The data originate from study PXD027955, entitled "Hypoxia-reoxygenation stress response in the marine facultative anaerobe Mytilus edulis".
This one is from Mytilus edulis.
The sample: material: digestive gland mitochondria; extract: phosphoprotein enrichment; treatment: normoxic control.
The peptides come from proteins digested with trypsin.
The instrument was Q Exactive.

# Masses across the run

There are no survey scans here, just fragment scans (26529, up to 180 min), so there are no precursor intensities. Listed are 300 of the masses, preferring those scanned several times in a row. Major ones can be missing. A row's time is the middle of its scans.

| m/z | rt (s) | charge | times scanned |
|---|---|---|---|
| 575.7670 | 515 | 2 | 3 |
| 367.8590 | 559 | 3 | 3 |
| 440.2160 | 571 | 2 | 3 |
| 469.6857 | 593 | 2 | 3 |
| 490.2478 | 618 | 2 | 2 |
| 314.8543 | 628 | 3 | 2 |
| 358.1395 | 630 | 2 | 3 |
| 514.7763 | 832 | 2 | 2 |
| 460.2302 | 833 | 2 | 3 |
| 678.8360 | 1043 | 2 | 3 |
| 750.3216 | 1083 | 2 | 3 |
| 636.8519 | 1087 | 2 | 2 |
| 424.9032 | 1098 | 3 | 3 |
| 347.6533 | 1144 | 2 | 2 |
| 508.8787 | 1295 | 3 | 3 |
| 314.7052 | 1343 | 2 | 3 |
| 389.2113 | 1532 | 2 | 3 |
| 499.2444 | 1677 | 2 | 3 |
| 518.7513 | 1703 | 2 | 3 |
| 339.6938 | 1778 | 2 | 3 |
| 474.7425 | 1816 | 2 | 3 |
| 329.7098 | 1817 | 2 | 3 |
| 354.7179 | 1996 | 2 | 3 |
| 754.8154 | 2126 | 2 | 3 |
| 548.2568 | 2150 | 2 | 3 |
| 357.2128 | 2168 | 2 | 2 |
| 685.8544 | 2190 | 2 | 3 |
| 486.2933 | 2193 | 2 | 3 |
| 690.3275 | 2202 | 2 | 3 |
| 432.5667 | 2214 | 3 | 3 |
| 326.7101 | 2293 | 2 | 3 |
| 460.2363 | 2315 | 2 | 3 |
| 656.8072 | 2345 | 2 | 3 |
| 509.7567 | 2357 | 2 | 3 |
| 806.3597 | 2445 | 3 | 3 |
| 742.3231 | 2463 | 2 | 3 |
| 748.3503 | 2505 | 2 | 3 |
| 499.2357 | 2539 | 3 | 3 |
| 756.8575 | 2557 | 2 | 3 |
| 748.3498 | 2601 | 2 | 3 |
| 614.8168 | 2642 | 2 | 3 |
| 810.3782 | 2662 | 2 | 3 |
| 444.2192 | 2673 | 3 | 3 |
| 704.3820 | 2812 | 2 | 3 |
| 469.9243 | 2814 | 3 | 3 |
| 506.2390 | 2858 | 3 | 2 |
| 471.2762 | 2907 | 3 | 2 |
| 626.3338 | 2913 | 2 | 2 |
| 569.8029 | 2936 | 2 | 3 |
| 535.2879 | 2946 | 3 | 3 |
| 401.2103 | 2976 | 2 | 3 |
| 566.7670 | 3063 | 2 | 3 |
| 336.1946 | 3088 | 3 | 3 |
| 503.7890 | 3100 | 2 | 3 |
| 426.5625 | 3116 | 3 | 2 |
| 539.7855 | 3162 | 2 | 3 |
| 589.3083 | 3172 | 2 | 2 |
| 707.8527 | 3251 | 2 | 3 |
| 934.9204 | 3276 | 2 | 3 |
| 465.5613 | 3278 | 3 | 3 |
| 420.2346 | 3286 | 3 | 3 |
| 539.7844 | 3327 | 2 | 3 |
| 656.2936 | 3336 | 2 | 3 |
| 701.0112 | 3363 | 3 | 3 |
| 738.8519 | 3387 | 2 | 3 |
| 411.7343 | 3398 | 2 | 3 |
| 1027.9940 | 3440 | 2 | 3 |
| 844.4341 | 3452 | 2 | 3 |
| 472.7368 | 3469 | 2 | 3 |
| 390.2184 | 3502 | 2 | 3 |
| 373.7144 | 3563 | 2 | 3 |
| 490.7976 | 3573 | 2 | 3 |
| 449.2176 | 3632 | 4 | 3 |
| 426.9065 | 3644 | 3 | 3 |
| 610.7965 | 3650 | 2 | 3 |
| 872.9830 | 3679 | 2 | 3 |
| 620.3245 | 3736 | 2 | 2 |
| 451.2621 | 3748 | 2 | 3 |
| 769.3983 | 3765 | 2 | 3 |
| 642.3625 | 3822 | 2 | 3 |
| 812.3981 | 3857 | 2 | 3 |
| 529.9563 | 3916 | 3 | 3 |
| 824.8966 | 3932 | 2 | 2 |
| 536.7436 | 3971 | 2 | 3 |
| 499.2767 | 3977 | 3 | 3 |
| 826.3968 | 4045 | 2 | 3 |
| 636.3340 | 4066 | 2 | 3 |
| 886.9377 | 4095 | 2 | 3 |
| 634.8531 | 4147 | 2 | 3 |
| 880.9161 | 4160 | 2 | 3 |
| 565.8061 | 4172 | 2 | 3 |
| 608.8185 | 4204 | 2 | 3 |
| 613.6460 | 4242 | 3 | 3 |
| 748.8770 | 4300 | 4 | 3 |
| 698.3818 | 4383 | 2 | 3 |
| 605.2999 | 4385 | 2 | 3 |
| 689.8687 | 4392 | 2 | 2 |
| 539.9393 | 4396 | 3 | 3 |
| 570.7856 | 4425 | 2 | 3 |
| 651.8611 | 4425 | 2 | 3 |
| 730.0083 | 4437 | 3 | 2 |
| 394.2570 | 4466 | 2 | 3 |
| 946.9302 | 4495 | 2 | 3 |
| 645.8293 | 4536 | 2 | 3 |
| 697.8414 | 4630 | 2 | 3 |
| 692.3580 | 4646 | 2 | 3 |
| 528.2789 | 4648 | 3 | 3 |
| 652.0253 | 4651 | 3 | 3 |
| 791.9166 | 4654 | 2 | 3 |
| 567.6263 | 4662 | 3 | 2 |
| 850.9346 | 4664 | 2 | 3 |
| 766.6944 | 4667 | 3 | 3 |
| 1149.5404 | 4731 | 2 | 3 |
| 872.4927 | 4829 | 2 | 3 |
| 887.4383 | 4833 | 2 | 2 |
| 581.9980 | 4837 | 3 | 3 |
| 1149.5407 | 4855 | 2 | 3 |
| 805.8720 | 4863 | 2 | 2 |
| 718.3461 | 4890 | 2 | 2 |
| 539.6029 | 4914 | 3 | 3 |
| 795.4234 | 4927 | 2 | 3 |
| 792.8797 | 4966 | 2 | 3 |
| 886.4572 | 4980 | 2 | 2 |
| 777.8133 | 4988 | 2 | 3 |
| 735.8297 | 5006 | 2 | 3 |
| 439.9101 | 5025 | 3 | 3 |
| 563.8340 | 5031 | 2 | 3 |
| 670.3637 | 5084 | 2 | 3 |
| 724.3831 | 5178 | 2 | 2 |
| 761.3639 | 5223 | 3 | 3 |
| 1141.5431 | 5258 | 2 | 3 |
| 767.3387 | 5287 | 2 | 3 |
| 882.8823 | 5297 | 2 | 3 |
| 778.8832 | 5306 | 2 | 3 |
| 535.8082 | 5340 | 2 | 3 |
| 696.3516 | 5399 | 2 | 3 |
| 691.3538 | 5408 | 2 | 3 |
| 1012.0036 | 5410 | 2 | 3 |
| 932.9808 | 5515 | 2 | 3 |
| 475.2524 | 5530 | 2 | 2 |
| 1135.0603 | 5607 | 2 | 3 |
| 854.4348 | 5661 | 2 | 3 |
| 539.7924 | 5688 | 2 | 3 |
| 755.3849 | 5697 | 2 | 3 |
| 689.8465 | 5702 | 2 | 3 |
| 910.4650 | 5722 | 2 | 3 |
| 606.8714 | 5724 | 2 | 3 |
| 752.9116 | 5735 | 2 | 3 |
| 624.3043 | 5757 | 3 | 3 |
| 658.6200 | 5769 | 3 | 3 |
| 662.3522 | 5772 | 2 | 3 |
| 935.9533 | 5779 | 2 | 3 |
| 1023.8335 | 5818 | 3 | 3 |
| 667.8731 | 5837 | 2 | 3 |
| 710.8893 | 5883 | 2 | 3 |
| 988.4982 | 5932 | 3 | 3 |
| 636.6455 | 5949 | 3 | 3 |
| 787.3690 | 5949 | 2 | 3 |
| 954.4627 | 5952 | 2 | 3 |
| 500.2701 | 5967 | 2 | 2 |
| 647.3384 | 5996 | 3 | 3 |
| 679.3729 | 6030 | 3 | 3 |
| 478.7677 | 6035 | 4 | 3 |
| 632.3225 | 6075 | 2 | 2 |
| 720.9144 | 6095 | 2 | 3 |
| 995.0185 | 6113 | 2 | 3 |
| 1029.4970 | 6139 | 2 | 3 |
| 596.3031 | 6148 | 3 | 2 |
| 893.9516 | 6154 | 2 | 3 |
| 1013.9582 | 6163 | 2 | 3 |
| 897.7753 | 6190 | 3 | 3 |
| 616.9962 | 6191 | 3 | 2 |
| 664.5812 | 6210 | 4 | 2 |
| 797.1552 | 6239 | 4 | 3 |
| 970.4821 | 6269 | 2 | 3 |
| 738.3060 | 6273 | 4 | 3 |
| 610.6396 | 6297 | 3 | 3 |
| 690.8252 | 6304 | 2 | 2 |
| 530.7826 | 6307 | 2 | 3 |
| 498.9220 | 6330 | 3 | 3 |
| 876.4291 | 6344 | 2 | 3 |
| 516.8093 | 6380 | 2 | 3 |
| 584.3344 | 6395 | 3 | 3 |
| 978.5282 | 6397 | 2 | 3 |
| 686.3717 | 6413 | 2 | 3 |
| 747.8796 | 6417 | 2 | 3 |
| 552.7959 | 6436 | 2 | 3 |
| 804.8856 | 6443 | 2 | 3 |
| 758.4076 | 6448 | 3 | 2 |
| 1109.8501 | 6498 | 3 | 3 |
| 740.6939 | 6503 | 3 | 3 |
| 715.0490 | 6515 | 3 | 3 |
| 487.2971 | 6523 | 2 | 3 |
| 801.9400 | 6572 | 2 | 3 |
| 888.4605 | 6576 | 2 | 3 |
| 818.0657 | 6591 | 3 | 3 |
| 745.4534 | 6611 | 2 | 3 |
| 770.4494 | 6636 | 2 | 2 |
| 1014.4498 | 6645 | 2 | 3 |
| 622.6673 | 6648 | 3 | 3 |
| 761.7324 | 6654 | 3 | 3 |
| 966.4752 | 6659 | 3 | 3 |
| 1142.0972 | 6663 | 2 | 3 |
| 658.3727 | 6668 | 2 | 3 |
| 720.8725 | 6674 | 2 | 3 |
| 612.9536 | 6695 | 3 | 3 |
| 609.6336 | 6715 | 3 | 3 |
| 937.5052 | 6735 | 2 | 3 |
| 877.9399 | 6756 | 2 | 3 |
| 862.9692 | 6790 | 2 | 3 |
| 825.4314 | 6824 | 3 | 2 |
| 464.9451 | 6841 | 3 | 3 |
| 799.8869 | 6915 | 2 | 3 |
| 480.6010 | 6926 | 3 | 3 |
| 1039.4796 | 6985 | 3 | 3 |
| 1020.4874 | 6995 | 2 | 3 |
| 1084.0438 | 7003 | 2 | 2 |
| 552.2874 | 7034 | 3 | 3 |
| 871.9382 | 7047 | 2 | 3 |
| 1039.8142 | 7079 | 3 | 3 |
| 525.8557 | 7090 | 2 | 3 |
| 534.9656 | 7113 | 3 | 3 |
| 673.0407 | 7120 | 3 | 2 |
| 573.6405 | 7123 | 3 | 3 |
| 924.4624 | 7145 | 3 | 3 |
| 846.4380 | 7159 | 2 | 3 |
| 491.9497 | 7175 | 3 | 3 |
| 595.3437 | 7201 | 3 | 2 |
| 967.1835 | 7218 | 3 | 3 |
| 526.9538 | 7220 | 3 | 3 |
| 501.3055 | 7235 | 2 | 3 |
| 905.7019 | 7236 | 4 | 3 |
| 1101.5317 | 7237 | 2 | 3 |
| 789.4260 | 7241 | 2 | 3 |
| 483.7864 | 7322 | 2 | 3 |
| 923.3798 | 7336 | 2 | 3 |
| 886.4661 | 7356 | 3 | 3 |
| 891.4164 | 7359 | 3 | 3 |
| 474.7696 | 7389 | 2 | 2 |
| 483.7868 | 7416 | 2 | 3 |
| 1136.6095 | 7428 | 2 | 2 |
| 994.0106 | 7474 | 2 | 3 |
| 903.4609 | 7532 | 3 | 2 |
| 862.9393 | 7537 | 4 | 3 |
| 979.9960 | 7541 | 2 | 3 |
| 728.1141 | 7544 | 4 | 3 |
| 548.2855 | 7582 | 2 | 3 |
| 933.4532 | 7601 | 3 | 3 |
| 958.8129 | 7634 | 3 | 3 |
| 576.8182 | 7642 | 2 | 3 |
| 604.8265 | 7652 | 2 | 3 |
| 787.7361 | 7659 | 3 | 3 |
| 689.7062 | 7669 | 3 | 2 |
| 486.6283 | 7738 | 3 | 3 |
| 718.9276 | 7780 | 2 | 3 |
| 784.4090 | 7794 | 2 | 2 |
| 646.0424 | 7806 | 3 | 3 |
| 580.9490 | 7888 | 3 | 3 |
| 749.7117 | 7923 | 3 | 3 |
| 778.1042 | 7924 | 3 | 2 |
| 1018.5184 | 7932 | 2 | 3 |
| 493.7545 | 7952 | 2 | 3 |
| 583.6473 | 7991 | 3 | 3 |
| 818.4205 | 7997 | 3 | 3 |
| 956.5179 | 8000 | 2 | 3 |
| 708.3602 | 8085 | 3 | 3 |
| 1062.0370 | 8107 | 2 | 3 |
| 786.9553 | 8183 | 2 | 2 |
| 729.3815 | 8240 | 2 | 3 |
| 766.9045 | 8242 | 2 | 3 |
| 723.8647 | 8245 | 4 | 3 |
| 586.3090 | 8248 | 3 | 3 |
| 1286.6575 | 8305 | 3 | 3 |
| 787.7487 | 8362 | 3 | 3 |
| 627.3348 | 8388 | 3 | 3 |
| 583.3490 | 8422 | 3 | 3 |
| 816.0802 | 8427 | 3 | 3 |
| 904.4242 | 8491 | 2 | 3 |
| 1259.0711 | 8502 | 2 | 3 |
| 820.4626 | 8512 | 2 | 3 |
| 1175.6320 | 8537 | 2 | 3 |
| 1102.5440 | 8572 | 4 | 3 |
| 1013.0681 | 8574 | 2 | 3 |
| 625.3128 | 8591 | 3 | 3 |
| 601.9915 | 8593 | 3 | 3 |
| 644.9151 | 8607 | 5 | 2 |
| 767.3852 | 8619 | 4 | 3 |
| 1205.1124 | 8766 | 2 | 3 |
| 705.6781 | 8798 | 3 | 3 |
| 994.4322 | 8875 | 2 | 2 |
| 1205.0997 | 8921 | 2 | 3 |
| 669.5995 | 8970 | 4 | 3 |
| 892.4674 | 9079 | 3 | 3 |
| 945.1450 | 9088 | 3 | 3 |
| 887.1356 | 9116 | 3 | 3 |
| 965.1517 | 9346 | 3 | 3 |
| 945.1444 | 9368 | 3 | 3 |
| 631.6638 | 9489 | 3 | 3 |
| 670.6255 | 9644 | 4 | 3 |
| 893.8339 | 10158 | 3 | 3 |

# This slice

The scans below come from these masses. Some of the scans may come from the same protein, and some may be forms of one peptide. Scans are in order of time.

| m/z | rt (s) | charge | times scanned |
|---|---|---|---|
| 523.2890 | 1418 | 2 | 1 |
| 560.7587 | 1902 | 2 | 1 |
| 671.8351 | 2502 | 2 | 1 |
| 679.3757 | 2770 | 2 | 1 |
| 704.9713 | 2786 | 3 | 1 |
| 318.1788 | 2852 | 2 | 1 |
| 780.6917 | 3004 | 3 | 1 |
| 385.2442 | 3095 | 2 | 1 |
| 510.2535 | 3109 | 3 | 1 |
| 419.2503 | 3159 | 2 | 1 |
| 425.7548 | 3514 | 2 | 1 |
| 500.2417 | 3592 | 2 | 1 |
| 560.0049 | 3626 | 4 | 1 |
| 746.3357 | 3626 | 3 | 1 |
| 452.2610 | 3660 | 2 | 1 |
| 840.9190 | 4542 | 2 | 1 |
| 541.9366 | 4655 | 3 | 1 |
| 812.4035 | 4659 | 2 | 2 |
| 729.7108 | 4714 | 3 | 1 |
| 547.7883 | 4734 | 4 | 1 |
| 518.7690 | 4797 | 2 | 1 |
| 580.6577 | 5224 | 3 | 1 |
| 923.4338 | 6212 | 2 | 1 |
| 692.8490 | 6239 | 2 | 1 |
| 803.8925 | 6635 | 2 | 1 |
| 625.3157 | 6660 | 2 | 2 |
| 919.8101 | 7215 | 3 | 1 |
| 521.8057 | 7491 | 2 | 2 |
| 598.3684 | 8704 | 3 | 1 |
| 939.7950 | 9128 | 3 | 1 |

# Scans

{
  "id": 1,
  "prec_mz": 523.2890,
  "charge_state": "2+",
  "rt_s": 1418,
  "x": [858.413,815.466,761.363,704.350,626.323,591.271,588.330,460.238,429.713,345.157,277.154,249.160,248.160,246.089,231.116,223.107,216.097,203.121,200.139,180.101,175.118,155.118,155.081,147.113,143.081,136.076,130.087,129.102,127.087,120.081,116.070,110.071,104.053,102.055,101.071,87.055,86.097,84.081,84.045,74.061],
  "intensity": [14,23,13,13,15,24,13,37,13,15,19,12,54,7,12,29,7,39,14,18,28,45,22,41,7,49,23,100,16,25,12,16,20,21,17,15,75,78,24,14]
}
Peptide matches: {"VMNIKPDTK": "99%"}
Source protein: mitogen-activated protein kinase kinase (MEDL_66956, A0A8S3VCR2)
Matched peaks: 74.06 (imm(T)); 84.08 (imm(K-NH3)); 86.10 (imm(L/I)); 87.06 (imm(N)); 104.05 (imm(M)); 129.10 (y1-H2O); 130.09 (y1-NH3); 147.11 (y1); 203.12 (a2); 231.12 (b2); 248.16 (y2); 345.16 (b3); 460.24 (y4); 588.33 (y5); 815.47 (y7)

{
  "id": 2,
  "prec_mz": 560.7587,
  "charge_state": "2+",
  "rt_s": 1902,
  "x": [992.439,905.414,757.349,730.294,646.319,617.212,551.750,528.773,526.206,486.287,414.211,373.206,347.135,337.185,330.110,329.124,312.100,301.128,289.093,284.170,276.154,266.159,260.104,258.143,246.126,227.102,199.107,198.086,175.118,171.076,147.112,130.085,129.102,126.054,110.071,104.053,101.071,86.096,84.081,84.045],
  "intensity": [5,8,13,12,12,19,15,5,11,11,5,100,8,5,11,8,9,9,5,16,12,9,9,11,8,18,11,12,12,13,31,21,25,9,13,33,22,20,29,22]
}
Peptide matches: {"QSMQC(+57.02)IPEK": "99%"}
Source protein: Amine oxidase (MEDL_41478, A0A8S3TAR4)
Matched peaks: 84.05 (imm(E-H2O)); 84.08 (imm(K-NH3)); 86.10 (imm(L/I)); 101.07 (a1); 104.05 (imm(M)); 129.10 (y1-H2O); 130.09 (y1-NH3); 147.11 (y1); 198.09 (b2-H2O); 199.11 (internal PE-CO); 227.10 (internal PE); 258.14 (y2-H2O); 260.10 (internal MQ); 276.15 (y2); 289.09 (internal QC(+57.02)); 329.12 (b3-H2O); 330.11 (b3-NH3); 347.14 (b3); 373.21 (y3); 486.29 (y4); 551.75 (p-H2O^2); 617.21 (b5-H2O); 646.32 (y5); 730.29 (b6-H2O); 757.35 (y6-NH3); 905.41 (y7); 992.44 (y8)

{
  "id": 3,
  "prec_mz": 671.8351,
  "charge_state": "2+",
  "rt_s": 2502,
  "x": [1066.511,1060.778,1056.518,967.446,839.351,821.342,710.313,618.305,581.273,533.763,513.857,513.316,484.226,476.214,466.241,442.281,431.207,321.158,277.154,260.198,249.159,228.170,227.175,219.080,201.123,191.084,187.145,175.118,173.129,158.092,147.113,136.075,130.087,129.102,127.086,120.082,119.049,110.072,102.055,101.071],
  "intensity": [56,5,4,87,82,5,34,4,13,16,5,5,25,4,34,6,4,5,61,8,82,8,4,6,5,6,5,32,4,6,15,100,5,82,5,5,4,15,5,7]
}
Peptide matches: {"YLVKEEDQYR": "99%"}
Source protein: DNA polymerase subunit gamma-1 (MEDL_34650, A0A8S3SMI3)
Matched peaks: 101.07 (imm(Q)); 102.06 (imm(E)); 136.08 (imm(Y)); 158.09 (y1-NH3); 175.12 (y1); 228.17 (internal VK); 249.16 (a2); 277.15 (b2); 321.16 (y2-NH3); 466.24 (y3); 484.23 (y7^2); 533.76 (y8^2); 581.27 (y4); 710.31 (y5); 821.34 (y6-H2O); 839.35 (y6); 967.45 (y7); 1066.51 (y8)

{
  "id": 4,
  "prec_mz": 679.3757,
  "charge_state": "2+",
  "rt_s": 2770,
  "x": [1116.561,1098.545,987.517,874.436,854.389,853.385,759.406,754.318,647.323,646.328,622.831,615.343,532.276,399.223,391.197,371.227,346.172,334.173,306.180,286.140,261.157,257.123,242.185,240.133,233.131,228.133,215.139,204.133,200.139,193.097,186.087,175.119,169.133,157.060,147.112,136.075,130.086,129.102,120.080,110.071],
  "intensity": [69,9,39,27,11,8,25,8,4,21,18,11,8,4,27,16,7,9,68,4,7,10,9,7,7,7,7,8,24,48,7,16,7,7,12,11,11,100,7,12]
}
Peptide matches: {"LKELDINTQQR": "99%"}
Source protein: mitogen-activated protein kinase kinase (MEDL_66956, A0A8S3VCR2)
Matched peaks: 175.12 (y1); 242.19 (b2); 371.23 (b3); 532.28 (y4); 622.83 (y10^2); 646.33 (y5); 759.41 (y6); 874.44 (y7); 987.52 (y8); 1098.55 (y9-H2O); 1116.56 (y9)

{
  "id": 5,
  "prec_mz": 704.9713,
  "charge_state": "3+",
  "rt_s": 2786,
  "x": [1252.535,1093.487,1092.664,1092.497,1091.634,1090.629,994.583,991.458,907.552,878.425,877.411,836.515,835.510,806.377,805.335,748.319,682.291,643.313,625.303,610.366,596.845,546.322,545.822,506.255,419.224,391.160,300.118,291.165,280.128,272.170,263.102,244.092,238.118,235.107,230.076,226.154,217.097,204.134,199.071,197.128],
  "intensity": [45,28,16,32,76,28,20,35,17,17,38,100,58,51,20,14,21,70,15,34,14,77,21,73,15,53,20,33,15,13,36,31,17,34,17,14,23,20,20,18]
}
Peptide matches: {"FDQIDNQC(+57.02)TNAYHSQSGK": "99%"}
Source protein: H5p (J9QWJ4)
Matched peaks: 204.13 (y2); 230.08 (internal DN); 235.11 (a2); 244.09 (internal DQ); 263.10 (b2); 291.17 (y3); 391.16 (b3); 419.22 (y4); 506.26 (y5); 625.30 (y6-H2O); 643.31 (y6); 682.29 (y12-NH3^2); 805.34 (y14^2); 806.38 (y7); 877.41 (y8); 991.46 (y9); 1092.50 (y10); 1252.54 (y11)

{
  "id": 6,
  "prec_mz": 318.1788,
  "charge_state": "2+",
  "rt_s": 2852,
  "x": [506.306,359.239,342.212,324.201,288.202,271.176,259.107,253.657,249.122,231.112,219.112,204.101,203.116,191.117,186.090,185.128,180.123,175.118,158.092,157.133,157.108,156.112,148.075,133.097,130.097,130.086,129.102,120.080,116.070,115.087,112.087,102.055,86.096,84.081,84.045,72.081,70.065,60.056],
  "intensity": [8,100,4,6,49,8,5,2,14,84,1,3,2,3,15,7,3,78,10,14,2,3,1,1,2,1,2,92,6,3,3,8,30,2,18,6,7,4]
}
Peptide matches: unidentified

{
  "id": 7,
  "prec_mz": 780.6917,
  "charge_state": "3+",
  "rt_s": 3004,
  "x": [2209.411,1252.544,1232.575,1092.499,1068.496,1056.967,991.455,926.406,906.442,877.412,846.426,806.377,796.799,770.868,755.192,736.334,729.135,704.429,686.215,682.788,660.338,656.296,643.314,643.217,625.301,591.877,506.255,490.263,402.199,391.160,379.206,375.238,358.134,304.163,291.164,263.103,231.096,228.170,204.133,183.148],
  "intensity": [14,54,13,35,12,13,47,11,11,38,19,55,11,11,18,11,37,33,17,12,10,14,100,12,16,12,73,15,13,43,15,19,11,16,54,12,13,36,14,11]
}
Compared with scan 5, the neutral mass is about 227.16 Da heavier. Shared peaks include scan 5's y3, y5, y6, y7, y8, y9, y10 and y11. Moved by the same mass: that scan's b2 to 490.26 (b4 here).
Peptide matches: {"VKFDQIDNQC(+57.02)TNAYHSQSGK": "99%"}
Source protein: H5p (J9QWJ4)
Matched peaks: 204.13 (y2); 228.17 (b2); 263.10 (internal FD); 291.16 (y3); 358.13 (internal DNQ); 375.24 (b3); 391.16 (internal FDQ); 402.20 (y4-NH3); 490.26 (b4); 506.26 (y5); 625.30 (y6-H2O); 643.31 (y6); 806.38 (y7); 846.43 (b7); 877.41 (y8); 991.46 (y9); 1056.97 (y18^2); 1092.50 (y10); 1252.54 (y11)

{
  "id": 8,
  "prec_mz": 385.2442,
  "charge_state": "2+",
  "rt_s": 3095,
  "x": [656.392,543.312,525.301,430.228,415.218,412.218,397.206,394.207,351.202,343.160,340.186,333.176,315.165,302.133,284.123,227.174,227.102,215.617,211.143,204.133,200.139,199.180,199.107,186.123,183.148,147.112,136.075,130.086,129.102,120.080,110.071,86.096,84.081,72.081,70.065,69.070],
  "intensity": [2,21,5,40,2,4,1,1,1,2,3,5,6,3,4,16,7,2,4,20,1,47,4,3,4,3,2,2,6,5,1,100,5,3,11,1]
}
Peptide matches: {"LILPEGK": "95%"}
Source protein: Amine oxidase (MEDL_41478, A0A8S3TAR4)
Matched peaks: 70.07 (imm(P)); 84.08 (imm(K-NH3)); 86.10 (imm(L/I)); 129.10 (y1-H2O); 130.09 (y1-NH3); 147.11 (y1); 183.15 (internal LP-CO); 186.12 (y2-H2O); 199.11 (internal PE-CO); 199.18 (a2); 204.13 (y2); 211.14 (internal LP); 215.62 (y4^2); 227.10 (internal PE); 227.17 (b2); 284.12 (internal PEG); 315.17 (y3-H2O); 333.18 (y3); 340.19 (internal LPE); 397.21 (internal LPEG); 412.22 (y4-H2O); 430.23 (y4); 525.30 (y5-H2O); 543.31 (y5); 656.39 (y6)

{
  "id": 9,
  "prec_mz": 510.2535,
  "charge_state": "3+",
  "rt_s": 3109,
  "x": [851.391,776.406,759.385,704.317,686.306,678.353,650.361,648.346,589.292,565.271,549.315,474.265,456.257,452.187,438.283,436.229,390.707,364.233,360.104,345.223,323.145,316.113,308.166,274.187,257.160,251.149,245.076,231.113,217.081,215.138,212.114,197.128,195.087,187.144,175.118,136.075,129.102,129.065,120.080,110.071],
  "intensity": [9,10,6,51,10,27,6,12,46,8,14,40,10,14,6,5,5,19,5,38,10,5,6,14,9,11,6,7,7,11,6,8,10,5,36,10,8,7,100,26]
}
Peptide matches: {"IIHGQEFDDEAVR": "99%"}
Source protein: GNA12 (MEDL_1089, A0A8S3PPU4)
Matched peaks: 110.07 (imm(H)); 120.08 (imm(F)); 175.12 (y1); 195.09 (internal HG); 217.08 (internal DE-CO); 245.08 (internal DE); 251.15 (internal IH); 257.16 (y2-NH3); 274.19 (y2); 316.11 (internal DEA); 323.15 (internal HGQ); 345.22 (y3); 360.10 (internal DDE); 364.23 (b3); 436.23 (internal IHGQ); 452.19 (internal HGQE); 456.26 (y4-H2O); 474.27 (y4); 549.32 (b5); 589.29 (y5); 650.36 (a6); 678.35 (b6); 686.31 (y6-H2O); 704.32 (y6); 851.39 (y7)

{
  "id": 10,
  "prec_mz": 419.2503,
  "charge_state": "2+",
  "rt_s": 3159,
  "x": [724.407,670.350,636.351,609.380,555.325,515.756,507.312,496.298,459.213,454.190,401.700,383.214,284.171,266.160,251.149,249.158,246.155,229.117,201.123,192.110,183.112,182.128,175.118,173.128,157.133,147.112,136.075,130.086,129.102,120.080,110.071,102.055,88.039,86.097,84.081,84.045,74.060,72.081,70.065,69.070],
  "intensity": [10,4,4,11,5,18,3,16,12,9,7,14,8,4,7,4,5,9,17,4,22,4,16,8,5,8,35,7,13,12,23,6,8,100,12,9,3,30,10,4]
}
Peptide matches: {"LDILHAR": "99%"}
Source protein: GNA12 (MEDL_1089, A0A8S3PPU4)
Matched peaks: 86.10 (imm(L/I)); 88.04 (imm(D)); 110.07 (imm(H)); 175.12 (y1); 201.12 (a2); 229.12 (b2); 246.16 (y2); 251.15 (internal LH); 383.21 (y3); 496.30 (y4); 609.38 (y5); 724.41 (y6)

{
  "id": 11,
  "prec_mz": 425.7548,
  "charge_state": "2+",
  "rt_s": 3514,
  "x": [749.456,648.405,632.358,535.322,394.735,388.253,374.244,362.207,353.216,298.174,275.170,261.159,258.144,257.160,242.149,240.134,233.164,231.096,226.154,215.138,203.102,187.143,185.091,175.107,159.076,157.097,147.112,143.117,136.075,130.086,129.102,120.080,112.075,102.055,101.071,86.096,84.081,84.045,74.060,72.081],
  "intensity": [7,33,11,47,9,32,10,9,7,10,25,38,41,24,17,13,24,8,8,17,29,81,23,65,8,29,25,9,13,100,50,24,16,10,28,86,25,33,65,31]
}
Peptide matches: {"TTLFLQK": "99%"}
Source protein: SLC7A8 (MEDL_2940, A0A8S3PUT1)
Matched peaks: 74.06 (a1); 84.05 (imm(Q-NH3)); 84.08 (imm(K-NH3)); 86.10 (imm(L/I)); 101.07 (imm(Q)); 120.08 (imm(F)); 129.10 (y1-H2O); 130.09 (y1-NH3); 147.11 (y1); 175.11 (a2); 185.09 (b2-H2O); 187.14 (internal TL-CO); 203.10 (b2); 215.14 (internal TL); 233.16 (internal LF-CO); 242.15 (internal LQ); 257.16 (y2-H2O); 258.14 (y2-NH3); 261.16 (internal LF); 275.17 (y2); 298.17 (b3-H2O); 362.21 (internal TLF); 374.24 (internal LFL); 388.25 (y3); 535.32 (y4); 648.41 (y5); 749.46 (y6)

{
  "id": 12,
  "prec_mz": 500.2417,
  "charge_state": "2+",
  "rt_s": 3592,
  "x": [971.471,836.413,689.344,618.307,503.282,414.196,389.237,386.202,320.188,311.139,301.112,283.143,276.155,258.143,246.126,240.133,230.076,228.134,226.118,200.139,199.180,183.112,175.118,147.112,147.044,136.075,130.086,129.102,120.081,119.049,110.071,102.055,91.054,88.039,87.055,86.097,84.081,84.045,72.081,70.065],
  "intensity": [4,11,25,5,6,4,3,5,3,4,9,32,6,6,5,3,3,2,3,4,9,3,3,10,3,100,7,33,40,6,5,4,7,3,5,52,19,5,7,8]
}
Peptide matches: {"YFADNLEK": "99%"}
Source protein: GNA12 (MEDL_1089, A0A8S3PPU4)
Matched peaks: 84.05 (imm(E-H2O)); 84.08 (imm(K-NH3)); 86.10 (imm(L/I)); 87.06 (imm(N)); 88.04 (imm(D)); 102.06 (imm(E)); 120.08 (imm(F)); 129.10 (y1-H2O); 130.09 (y1-NH3); 136.08 (imm(Y)); 147.11 (y1); 200.14 (internal NL-CO); 228.13 (internal NL); 230.08 (internal DN); 258.14 (y2-H2O); 276.16 (y2); 283.14 (a2); 301.11 (internal ADN); 311.14 (b2); 389.24 (y3); 414.20 (internal ADNL); 503.28 (y4); 618.31 (y5); 689.34 (y6); 836.41 (y7)

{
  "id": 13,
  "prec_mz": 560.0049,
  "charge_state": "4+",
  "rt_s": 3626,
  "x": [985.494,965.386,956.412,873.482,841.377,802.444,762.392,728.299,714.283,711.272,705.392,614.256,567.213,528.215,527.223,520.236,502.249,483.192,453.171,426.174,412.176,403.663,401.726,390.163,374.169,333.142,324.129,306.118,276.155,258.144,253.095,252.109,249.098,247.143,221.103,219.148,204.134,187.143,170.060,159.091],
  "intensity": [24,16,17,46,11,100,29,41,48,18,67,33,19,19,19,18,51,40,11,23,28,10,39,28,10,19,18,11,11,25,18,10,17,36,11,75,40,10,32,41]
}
Peptide matches: {"GEHENFHNPFEHTETNIGK": "90%"}
Source protein: SLC7A8 (MEDL_2940, A0A8S3PUT1)
Matched peaks: 204.13 (y2); 258.14 (y5-NH3^2); 306.12 (b3-H2O); 324.13 (b3); 374.17 (internal PFE); 426.17 (b7^2); 453.17 (b4); 483.19 (b8^2); 528.22 (internal HENF); 567.21 (b5); 714.28 (b6); 762.39 (y7); 965.39 (b8)

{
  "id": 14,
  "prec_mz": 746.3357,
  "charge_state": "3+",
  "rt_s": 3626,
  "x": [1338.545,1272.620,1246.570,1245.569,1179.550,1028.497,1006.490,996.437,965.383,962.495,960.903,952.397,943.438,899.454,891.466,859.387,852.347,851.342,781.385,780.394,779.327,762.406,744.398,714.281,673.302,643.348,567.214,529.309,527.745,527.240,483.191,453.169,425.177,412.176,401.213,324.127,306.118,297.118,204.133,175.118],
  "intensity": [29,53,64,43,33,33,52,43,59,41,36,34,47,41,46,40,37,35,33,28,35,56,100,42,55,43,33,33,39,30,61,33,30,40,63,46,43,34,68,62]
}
The same neutral mass as scan 13, in a different charge state and at about the same time. Shared peaks include scan 13's b3, b4, b5, b6, b8, b8^2 and y2.
Peptide matches: {"GEHENFHNPFEHTETNIGK": "99%"}
Source protein: SLC7A8 (MEDL_2940, A0A8S3PUT1)
Matched peaks: 204.13 (y2); 306.12 (b3-H2O); 324.13 (b3); 425.18 (a4); 453.17 (b4); 483.19 (b8^2); 567.21 (b5); 714.28 (b6); 851.34 (b7); 852.35 (b7 M+1); 899.45 (y8); 960.90 (b16^2); 965.38 (b8); 1028.50 (y9); 1272.62 (y11); 1338.55 (b11)

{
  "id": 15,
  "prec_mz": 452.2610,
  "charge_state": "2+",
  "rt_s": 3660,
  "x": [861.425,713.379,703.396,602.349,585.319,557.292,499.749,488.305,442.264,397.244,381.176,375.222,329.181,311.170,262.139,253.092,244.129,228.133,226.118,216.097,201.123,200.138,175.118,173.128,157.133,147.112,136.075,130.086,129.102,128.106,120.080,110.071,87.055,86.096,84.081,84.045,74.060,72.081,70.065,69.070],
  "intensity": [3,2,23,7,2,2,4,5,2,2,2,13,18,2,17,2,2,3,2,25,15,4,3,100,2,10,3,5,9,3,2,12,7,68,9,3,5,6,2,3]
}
Peptide matches: {"SLTNIIDK": "99%"}
Source protein: SLC7A8 (MEDL_2940, A0A8S3PUT1)
Matched peaks: 74.06 (imm(T)); 84.08 (imm(K-NH3)); 86.10 (imm(L/I)); 87.06 (imm(N)); 129.10 (y1-H2O); 130.09 (y1-NH3); 147.11 (y1); 173.13 (a2); 200.14 (internal NI-CO); 201.12 (b2); 216.10 (internal TN); 228.13 (internal NI); 244.13 (y2-H2O); 262.14 (y2); 311.17 (internal LTN-H2O); 329.18 (internal LTN); 375.22 (y3); 442.26 (internal LTNI); 488.31 (y4); 585.32 (y5-NH3); 602.35 (y5); 703.40 (y6)

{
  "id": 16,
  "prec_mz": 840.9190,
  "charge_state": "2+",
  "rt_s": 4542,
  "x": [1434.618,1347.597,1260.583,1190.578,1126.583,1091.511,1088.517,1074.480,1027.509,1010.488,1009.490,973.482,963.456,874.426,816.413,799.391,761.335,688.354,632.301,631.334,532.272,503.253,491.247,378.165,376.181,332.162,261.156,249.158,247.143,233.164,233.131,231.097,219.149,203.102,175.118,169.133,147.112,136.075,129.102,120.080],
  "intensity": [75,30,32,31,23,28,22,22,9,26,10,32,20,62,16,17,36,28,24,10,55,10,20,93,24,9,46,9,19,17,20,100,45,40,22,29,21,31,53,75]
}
Peptide matches: {"TEFLVQM(+15.99)QGVGVDNK": "99%"}
Source protein: Protein BUD31 homolog (MEDL_59786, A0A8S3UZL6)
Matched peaks: 120.08 (imm(F)); 129.10 (y1-H2O); 147.11 (y1); 203.10 (a2); 231.10 (b2); 261.16 (y2); 376.18 (y3); 378.17 (b3); 491.25 (b4); 532.27 (y5); 631.33 (y6); 688.35 (y7); 799.39 (y8-NH3); 816.41 (y8); 963.46 (y9); 1027.51 (y10-CH4SO); 1074.48 (y10-NH3); 1091.51 (y10); 1126.58 (y11-CH4SO); 1190.58 (y11)

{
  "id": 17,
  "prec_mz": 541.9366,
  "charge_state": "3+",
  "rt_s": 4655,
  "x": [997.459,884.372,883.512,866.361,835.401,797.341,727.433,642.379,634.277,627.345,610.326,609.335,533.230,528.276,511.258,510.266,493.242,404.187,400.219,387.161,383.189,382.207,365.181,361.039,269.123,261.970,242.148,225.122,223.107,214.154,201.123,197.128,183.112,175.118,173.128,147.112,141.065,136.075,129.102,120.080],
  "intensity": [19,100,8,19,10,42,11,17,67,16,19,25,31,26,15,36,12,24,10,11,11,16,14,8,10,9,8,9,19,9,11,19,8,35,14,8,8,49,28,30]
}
Peptide matches: {"QLGTQVLSYTENDR": "99%"}
Source protein: H5p (J9QWJ4)
Matched peaks: 136.08 (imm(Y)); 173.13 (internal LS-CO); 175.12 (y1); 183.11 (internal LS-H2O); 201.12 (internal LS); 214.15 (a2); 225.12 (b2-NH3); 242.15 (b2); 382.21 (b4-H2O); 383.19 (b4-NH3); 387.16 (y3-NH3); 400.22 (b4); 404.19 (y3); 510.27 (b5-H2O); 528.28 (b5); 533.23 (y4); 609.34 (b6-H2O); 627.35 (b6); 634.28 (y5); 797.34 (y6); 866.36 (y7-H2O); 884.37 (y7); 997.46 (y8)

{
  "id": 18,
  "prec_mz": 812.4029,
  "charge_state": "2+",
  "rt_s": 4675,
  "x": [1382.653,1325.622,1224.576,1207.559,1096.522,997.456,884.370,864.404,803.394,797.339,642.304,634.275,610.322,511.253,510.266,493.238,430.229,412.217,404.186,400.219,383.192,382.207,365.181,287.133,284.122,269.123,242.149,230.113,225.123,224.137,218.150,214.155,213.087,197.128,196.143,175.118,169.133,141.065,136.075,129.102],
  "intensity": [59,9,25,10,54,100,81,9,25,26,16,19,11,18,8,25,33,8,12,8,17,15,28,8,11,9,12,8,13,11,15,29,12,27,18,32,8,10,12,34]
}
Same neutral mass as scan 17, in a different charge state and at about the same time. Shared peaks include scan 17's b2, b4, y1, y3, y5, y6, y7 and y8.
Peptide matches: {"QLGTQVLSYTENDR": "99%"}
Source protein: H5p (J9QWJ4)
Matched peaks: 136.08 (imm(Y)); 175.12 (y1); 214.16 (a2); 224.14 (b2-H2O); 225.12 (b2-NH3); 230.11 (internal TQ); 242.15 (b2); 269.12 (internal GTQ-H2O); 287.13 (internal GTQ); 382.21 (b4-H2O); 383.19 (b4-NH3); 400.22 (b4); 404.19 (y3); 510.27 (b5-H2O); 511.25 (b5-NH3); 610.32 (b6-NH3); 634.28 (y5); 797.34 (y6); 803.39 (p-H2O^2); 884.37 (y7); 997.46 (y8); 1096.52 (y9); 1207.56 (y10-NH3); 1224.58 (y10); 1325.62 (y11); 1382.65 (y12)

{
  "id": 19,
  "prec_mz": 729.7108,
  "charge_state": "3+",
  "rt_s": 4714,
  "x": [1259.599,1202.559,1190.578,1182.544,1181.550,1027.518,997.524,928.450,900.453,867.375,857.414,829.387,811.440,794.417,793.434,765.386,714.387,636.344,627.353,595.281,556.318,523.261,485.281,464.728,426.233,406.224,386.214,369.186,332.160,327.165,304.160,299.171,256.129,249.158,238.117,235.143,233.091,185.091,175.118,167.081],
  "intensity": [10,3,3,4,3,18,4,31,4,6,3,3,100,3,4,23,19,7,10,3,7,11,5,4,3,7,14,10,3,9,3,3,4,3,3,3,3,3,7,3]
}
Peptide matches: {"AVSHQLEYVYSVPSAAVPNR": "99%"}
Source protein: H5p (J9QWJ4)
Matched peaks: 167.08 (internal PS-H2O); 175.12 (y1); 185.09 (internal PS); 238.12 (internal PSA-H2O); 256.13 (internal PSA); 327.17 (internal PSAA); 369.19 (y3-NH3); 386.21 (y3); 406.22 (y8^2); 426.23 (internal PSAAV); 464.73 (b8^2); 485.28 (y4); 523.26 (b5); 556.32 (y5); 627.35 (y6); 636.34 (b6); 714.39 (y7); 765.39 (b7); 793.43 (y8-H2O); 794.42 (y8-NH3); 811.44 (y8); 900.45 (a8); 928.45 (b8); 1027.52 (b9); 1190.58 (b10); 1259.60 (b11-H2O)

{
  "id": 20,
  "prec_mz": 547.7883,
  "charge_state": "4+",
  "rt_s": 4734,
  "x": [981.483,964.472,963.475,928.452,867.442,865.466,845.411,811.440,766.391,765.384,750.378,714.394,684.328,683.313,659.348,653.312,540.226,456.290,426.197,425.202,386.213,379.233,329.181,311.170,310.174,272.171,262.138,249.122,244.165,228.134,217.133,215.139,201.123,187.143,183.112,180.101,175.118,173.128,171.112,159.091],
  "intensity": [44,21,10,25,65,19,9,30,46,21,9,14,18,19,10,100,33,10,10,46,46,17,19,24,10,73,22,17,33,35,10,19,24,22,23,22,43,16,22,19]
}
Peptide matches: {"AVSHQLEYVYSVPSAAVPNR isolated at M+1": "90%"}
Source protein: H5p (J9QWJ4)
Matched peaks: 171.11 (b2); 175.12 (y1); 262.14 (b5^2); 311.17 (internal VPN); 329.18 (internal SAAV); 386.21 (y3); 714.39 (y7); 765.38 (b7); 766.39 (b7 M+1); 811.44 (y8); 928.45 (b8)

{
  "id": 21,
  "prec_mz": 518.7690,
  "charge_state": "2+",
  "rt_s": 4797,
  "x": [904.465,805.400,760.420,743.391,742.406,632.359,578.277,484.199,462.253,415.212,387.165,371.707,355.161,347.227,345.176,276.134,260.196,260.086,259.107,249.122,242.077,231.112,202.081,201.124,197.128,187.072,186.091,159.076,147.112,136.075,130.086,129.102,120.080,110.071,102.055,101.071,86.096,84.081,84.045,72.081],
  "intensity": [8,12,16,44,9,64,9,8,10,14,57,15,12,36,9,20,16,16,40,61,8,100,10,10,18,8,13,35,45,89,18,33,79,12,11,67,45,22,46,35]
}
Peptide matches: {"EFQLGDSLK": "99%"}
Source protein: GNA12 (MEDL_1089, A0A8S3PPU4)
Matched peaks: 84.05 (imm(E-H2O)); 84.08 (imm(K-NH3)); 86.10 (imm(L/I)); 101.07 (imm(Q)); 102.06 (a1); 120.08 (imm(F)); 129.10 (y1-H2O); 130.09 (y1-NH3); 147.11 (y1); 201.12 (internal SL); 242.08 (internal GDS-H2O); 249.12 (a2); 259.11 (b2-H2O); 260.09 (internal GDS); 260.20 (y2); 276.13 (internal FQ); 347.23 (y3); 371.71 (y7-H2O^2); 387.17 (b3-H2O); 462.25 (y4); 632.36 (y6); 742.41 (y7-H2O); 743.39 (y7-NH3); 760.42 (y7)

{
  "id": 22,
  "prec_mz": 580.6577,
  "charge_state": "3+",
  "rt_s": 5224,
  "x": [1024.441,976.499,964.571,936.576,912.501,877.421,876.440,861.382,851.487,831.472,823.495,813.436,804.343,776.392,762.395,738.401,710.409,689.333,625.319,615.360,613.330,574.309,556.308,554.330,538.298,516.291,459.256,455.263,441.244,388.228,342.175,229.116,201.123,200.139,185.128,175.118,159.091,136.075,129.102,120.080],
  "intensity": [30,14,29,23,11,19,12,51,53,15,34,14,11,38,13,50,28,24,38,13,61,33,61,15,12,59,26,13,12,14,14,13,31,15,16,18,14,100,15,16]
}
Peptide matches: {"RPWQGILLYGPPGTGK": "90%"}
Source protein: Protein BUD31 homolog (MEDL_59786, A0A8S3UZL6)
Matched peaks: 129.10 (y1-H2O); 136.08 (imm(Y)); 159.09 (imm(W)); 441.24 (y5-H2O); 459.26 (y5); 538.30 (y6-H2O); 556.31 (y6); 613.33 (y7); 625.32 (b5); 710.41 (a6); 738.40 (b6); 776.39 (y8); 823.50 (a7); 851.49 (b7); 936.58 (a8); 964.57 (b8)

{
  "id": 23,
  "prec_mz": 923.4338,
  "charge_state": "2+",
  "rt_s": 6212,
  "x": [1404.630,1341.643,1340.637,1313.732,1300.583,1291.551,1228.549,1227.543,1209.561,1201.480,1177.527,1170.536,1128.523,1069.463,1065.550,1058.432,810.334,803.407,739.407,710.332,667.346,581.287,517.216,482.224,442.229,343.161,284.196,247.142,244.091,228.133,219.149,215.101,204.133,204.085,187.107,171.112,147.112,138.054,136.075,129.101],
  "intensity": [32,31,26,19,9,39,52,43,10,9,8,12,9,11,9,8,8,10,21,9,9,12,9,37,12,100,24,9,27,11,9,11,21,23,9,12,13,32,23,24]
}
Peptide matches: {"VDQVLGTM(+15.99)FEEVYDGK": "99%"}
Source protein: Amine oxidase (MEDL_41478, A0A8S3TAR4)
Matched peaks: 129.10 (y1-H2O); 136.08 (imm(Y)); 147.11 (y1); 187.11 (a2); 204.13 (y2); 215.10 (b2); 343.16 (b3); 442.23 (b4); 482.22 (y4); 581.29 (y5); 710.33 (y6); 1227.54 (y11-CH4SO); 1228.55 (y11-CH4SO M+1); 1291.55 (y11); 1340.64 (y12-CH4SO); 1341.64 (y12-CH4SO M+1); 1404.63 (y12)

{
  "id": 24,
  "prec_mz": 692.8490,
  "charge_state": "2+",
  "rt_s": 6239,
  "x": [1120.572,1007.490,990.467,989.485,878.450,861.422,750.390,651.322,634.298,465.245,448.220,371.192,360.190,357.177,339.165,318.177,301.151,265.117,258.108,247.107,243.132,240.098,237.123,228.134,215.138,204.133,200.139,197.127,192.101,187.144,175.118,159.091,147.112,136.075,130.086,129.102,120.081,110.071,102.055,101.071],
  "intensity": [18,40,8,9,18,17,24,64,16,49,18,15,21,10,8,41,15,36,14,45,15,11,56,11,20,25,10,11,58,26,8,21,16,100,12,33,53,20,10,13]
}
Peptide matches: {"YTIEQVWFNGK": "99%"}
Source protein: Amine oxidase (MEDL_41478, A0A8S3TAR4)
Matched peaks: 101.07 (imm(Q)); 102.06 (imm(E)); 120.08 (imm(F)); 129.10 (y1-H2O); 130.09 (y1-NH3); 136.08 (imm(Y)); 147.11 (y1); 159.09 (imm(W)); 187.14 (internal TI-CO); 197.13 (internal TI-H2O); 200.14 (internal QV-CO); 204.13 (y2); 215.14 (internal TI); 228.13 (internal QV); 237.12 (a2); 240.10 (internal EQ-H2O); 243.13 (internal IE); 247.11 (b2-H2O); 258.11 (internal EQ); 265.12 (b2); 301.15 (y3-NH3); 318.18 (y3); 339.17 (internal EQV-H2O); 357.18 (internal EQV); 360.19 (b3-H2O); 371.19 (internal IEQ); 448.22 (y4-NH3); 465.25 (y4); 634.30 (y5-NH3); 651.32 (y5); 750.39 (y6); 861.42 (y7-NH3); 878.45 (y7); 989.49 (y8-H2O); 990.47 (y8-NH3); 1007.49 (y8); 1120.57 (y9)

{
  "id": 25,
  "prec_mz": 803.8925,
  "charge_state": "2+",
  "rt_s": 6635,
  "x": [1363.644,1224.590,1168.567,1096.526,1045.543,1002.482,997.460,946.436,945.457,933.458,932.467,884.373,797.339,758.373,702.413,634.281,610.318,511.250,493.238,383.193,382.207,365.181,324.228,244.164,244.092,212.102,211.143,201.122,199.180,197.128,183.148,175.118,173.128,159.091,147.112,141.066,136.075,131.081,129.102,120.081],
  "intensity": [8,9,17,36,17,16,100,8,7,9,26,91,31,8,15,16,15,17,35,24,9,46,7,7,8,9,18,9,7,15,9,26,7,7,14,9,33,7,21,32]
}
Compared with scan 17, the neutral mass is about 17.02 Da lighter. Shared peaks include that scan's y1, y5, y6, y7 and y8. Moved by the same mass: scan 17's b4 to 383.19, b5 to 511.25, b6 to 610.32.
Peptide matches: {"(-17.03)-QLGTQVLSYTENDR": "99%"}
Source protein: H5p (J9QWJ4)
Matched peaks: 136.08 (imm(Y)); 173.13 (internal LS-CO); 175.12 (y1); 197.13 (a2); 201.12 (internal LS); 244.09 (internal EN); 365.18 (b4-H2O); 383.19 (b4); 493.24 (b5-H2O); 511.25 (b5); 610.32 (b6); 634.28 (y5); 797.34 (y6); 884.37 (y7); 997.46 (y8); 1096.53 (y9); 1224.59 (y10)

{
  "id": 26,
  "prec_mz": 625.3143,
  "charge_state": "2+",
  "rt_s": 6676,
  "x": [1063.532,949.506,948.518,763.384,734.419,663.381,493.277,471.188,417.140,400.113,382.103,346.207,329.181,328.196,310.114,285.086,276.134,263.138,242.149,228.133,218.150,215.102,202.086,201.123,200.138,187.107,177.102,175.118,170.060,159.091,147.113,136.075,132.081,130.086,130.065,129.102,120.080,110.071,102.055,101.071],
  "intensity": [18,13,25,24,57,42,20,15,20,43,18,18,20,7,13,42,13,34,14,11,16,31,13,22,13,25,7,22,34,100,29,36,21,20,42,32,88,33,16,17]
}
Peptide matches: {"WDDVAGLFQAK": "99%"}
Source protein: Protein BUD31 homolog (MEDL_59786, A0A8S3UZL6)
Matched peaks: 101.07 (imm(Q)); 120.08 (imm(F)); 129.10 (y1-H2O); 130.09 (y1-NH3); 147.11 (y1); 159.09 (imm(W)); 187.11 (internal DV-CO); 200.14 (y2-H2O); 201.12 (y2-NH3); 215.10 (internal DV); 218.15 (y2); 228.13 (internal VAG); 242.15 (internal AGL); 276.13 (internal FQ); 328.20 (y3-H2O); 329.18 (y3-NH3); 346.21 (y3); 417.14 (b3); 493.28 (y4); 663.38 (y6); 734.42 (y7); 948.52 (y9); 1063.53 (y10)

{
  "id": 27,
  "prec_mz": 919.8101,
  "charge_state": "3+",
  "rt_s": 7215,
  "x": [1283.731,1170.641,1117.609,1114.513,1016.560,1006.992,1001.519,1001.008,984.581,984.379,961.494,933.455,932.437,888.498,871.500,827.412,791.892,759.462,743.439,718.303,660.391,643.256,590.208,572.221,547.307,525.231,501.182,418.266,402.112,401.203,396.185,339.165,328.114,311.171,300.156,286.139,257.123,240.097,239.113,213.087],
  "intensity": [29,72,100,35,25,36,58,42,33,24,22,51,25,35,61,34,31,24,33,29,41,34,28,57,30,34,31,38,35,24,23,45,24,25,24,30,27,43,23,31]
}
Peptide matches: {"QQVGELTPDDFDKLGELGAGNGGVVLK isolated at M+1": "90%"}
Source protein: mitogen-activated protein kinase kinase (MEDL_66956, A0A8S3VCR2)
Matched peaks: 239.11 (b2-H2O); 240.10 (b2-NH3); 257.12 (b2); 286.14 (internal VGE); 300.16 (internal GEL); 328.11 (internal PDD); 339.17 (b3-NH3); 396.19 (b4-NH3); 401.20 (internal GELT); 525.23 (b5-NH3); 590.21 (internal PDDFD); 718.30 (internal PDDFDK); 743.44 (y8); 871.50 (y10); 984.58 (y11); 1001.01 (y20^2); 1170.64 (y13); 1283.73 (y14)

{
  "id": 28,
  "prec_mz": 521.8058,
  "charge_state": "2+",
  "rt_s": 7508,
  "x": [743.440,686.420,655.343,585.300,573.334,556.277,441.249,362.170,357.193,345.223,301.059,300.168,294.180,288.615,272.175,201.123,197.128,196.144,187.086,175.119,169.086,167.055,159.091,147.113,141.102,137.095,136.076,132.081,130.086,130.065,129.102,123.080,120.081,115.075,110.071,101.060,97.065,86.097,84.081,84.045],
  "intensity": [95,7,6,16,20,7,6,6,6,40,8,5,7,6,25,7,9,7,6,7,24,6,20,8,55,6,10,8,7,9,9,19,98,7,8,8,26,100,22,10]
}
Peptide matches: {"LWGIIDLGR": "99%"}
Source protein: Egal-1 winged helix domain-containing protein (MEDL_13419, A0A8S3QSY5)
Matched peaks: 86.10 (imm(L/I)); 159.09 (imm(W)); 175.12 (y1); 272.18 (a2); 300.17 (b2); 345.22 (y3); 357.19 (b3); 573.33 (y5); 686.42 (y6); 743.44 (y7)

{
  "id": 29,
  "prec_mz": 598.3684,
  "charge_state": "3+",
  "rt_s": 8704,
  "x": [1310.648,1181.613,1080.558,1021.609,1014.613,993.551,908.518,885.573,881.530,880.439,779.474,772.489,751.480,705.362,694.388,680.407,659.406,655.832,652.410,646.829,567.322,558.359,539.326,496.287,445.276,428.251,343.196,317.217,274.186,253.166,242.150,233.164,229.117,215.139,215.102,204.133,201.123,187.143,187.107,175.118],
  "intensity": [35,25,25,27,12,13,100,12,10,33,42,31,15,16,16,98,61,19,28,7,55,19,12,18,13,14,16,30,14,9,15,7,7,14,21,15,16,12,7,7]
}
Peptide matches: no peptide assigned

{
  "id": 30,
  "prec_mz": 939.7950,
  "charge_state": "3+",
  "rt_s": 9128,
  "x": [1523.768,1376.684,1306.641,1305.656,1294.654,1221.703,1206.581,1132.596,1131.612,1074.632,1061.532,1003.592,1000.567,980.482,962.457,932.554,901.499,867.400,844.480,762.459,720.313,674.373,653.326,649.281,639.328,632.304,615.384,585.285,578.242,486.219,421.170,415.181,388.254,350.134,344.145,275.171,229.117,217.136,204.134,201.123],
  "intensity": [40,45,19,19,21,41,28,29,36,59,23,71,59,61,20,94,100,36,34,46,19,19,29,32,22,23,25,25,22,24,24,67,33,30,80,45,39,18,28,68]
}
Peptide matches: {"DIDAYAASNSGQTSSQFAAGLFNLLAGK": "99%"}
Source protein: H5p (J9QWJ4)
Matched peaks: 201.12 (a2); 204.13 (y2); 229.12 (b2); 275.17 (y3); 344.15 (b3); 350.13 (internal DAY); 388.25 (y4); 415.18 (b4); 421.17 (internal DAYA); 578.24 (b5); 615.38 (y6); 649.28 (b6); 720.31 (b7); 932.55 (y9); 1003.59 (y10); 1074.63 (y11); 1221.70 (y12)

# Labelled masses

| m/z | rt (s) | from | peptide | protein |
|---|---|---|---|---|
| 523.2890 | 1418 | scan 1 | VMNIKPDTK | mitogen-activated protein kinase kinase (A0A8S3VCR2) |
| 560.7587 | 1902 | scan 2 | QSMQC(+57.02)IPEK | Amine oxidase (A0A8S3TAR4) |
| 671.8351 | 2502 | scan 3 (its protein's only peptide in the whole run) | YLVKEEDQYR | DNA polymerase subunit gamma-1 (A0A8S3SMI3) (rests on one peptide) |
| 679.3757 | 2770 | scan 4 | LKELDINTQQR | mitogen-activated protein kinase kinase (A0A8S3VCR2) |
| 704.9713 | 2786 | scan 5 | FDQIDNQC(+57.02)TNAYHSQSGK | H5p (J9QWJ4) |
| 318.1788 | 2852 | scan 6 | no label | - |
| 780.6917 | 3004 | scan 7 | VKFDQIDNQC(+57.02)TNAYHSQSGK | H5p (J9QWJ4) |
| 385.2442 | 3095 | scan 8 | LILPEGK | Amine oxidase (A0A8S3TAR4) |
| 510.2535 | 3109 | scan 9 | IIHGQEFDDEAVR | GNA12 (A0A8S3PPU4) |
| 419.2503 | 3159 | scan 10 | LDILHAR | GNA12 (A0A8S3PPU4) |
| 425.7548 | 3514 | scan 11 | TTLFLQK | SLC7A8 (A0A8S3PUT1) |
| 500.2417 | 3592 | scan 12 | YFADNLEK | GNA12 (A0A8S3PPU4) |
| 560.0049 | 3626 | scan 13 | GEHENFHNPFEHTETNIGK | SLC7A8 (A0A8S3PUT1) |
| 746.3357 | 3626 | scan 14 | GEHENFHNPFEHTETNIGK | SLC7A8 (A0A8S3PUT1) |
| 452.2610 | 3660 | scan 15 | SLTNIIDK | SLC7A8 (A0A8S3PUT1) |
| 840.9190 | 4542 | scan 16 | TEFLVQM(+15.99)QGVGVDNK | Protein BUD31 homolog (A0A8S3UZL6) |
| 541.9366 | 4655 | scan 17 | QLGTQVLSYTENDR | H5p (J9QWJ4) |
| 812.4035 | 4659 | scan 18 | QLGTQVLSYTENDR | H5p (J9QWJ4) |
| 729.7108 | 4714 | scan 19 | AVSHQLEYVYSVPSAAVPNR | H5p (J9QWJ4) |
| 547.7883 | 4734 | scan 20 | AVSHQLEYVYSVPSAAVPNR isolated at M+1 | H5p (J9QWJ4) |
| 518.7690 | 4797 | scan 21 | EFQLGDSLK | GNA12 (A0A8S3PPU4) |
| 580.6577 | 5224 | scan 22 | RPWQGILLYGPPGTGK | Protein BUD31 homolog (A0A8S3UZL6) |
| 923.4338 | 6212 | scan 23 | VDQVLGTM(+15.99)FEEVYDGK | Amine oxidase (A0A8S3TAR4) |
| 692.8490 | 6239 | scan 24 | YTIEQVWFNGK | Amine oxidase (A0A8S3TAR4) |
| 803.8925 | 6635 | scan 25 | (-17.03)-QLGTQVLSYTENDR | H5p (J9QWJ4) |
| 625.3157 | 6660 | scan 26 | WDDVAGLFQAK | Protein BUD31 homolog (A0A8S3UZL6) |
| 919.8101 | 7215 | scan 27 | QQVGELTPDDFDKLGELGAGNGGVVLK isolated at M+1 | mitogen-activated protein kinase kinase (A0A8S3VCR2) |
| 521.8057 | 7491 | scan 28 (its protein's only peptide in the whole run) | LWGIIDLGR | Egal-1 winged helix domain-containing protein (A0A8S3QSY5) (rests on one peptide) |
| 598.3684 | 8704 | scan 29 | no label | - |
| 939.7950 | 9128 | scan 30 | DIDAYAASNSGQTSSQFAAGLFNLLAGK | H5p (J9QWJ4) |

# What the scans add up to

- Scans 1, 4 and 27: 3 peptides of mitogen-activated protein kinase kinase (MEDL_66956, A0A8S3VCR2). These scans cover residues 56-66, 77-103 and 425-433 of its 435 residues.
- Scans 2, 8, 23 and 24: 4 peptides of Amine oxidase (MEDL_41478, A0A8S3TAR4). These scans cover residues 58-73, 131-141, 498-504 and 632-640 of its 663 residues.
- Scans 5, 7, 17, 18, 19, 20, 25 and 30: 5 peptides of H5p (J9QWJ4). These scans cover residues 49-68, 100-113 and 163-210 of its 357 residues.
- Scans 9, 10, 12 and 21: 4 peptides of GNA12 (MEDL_1089, A0A8S3PPU4). These scans cover residues 60-72, 151-167 and 178-184 of its 288 residues.
- Scans 11, 13, 14 and 15: 3 peptides of SLC7A8 (MEDL_2940, A0A8S3PUT1). These scans cover residues 210-228 and 470-484 of its 506 residues.
- Scans 16, 22 and 26: 3 peptides of Protein BUD31 homolog (MEDL_59786, A0A8S3UZL6). These scans cover residues 130-140, 162-177 and 253-267 of its 441 residues.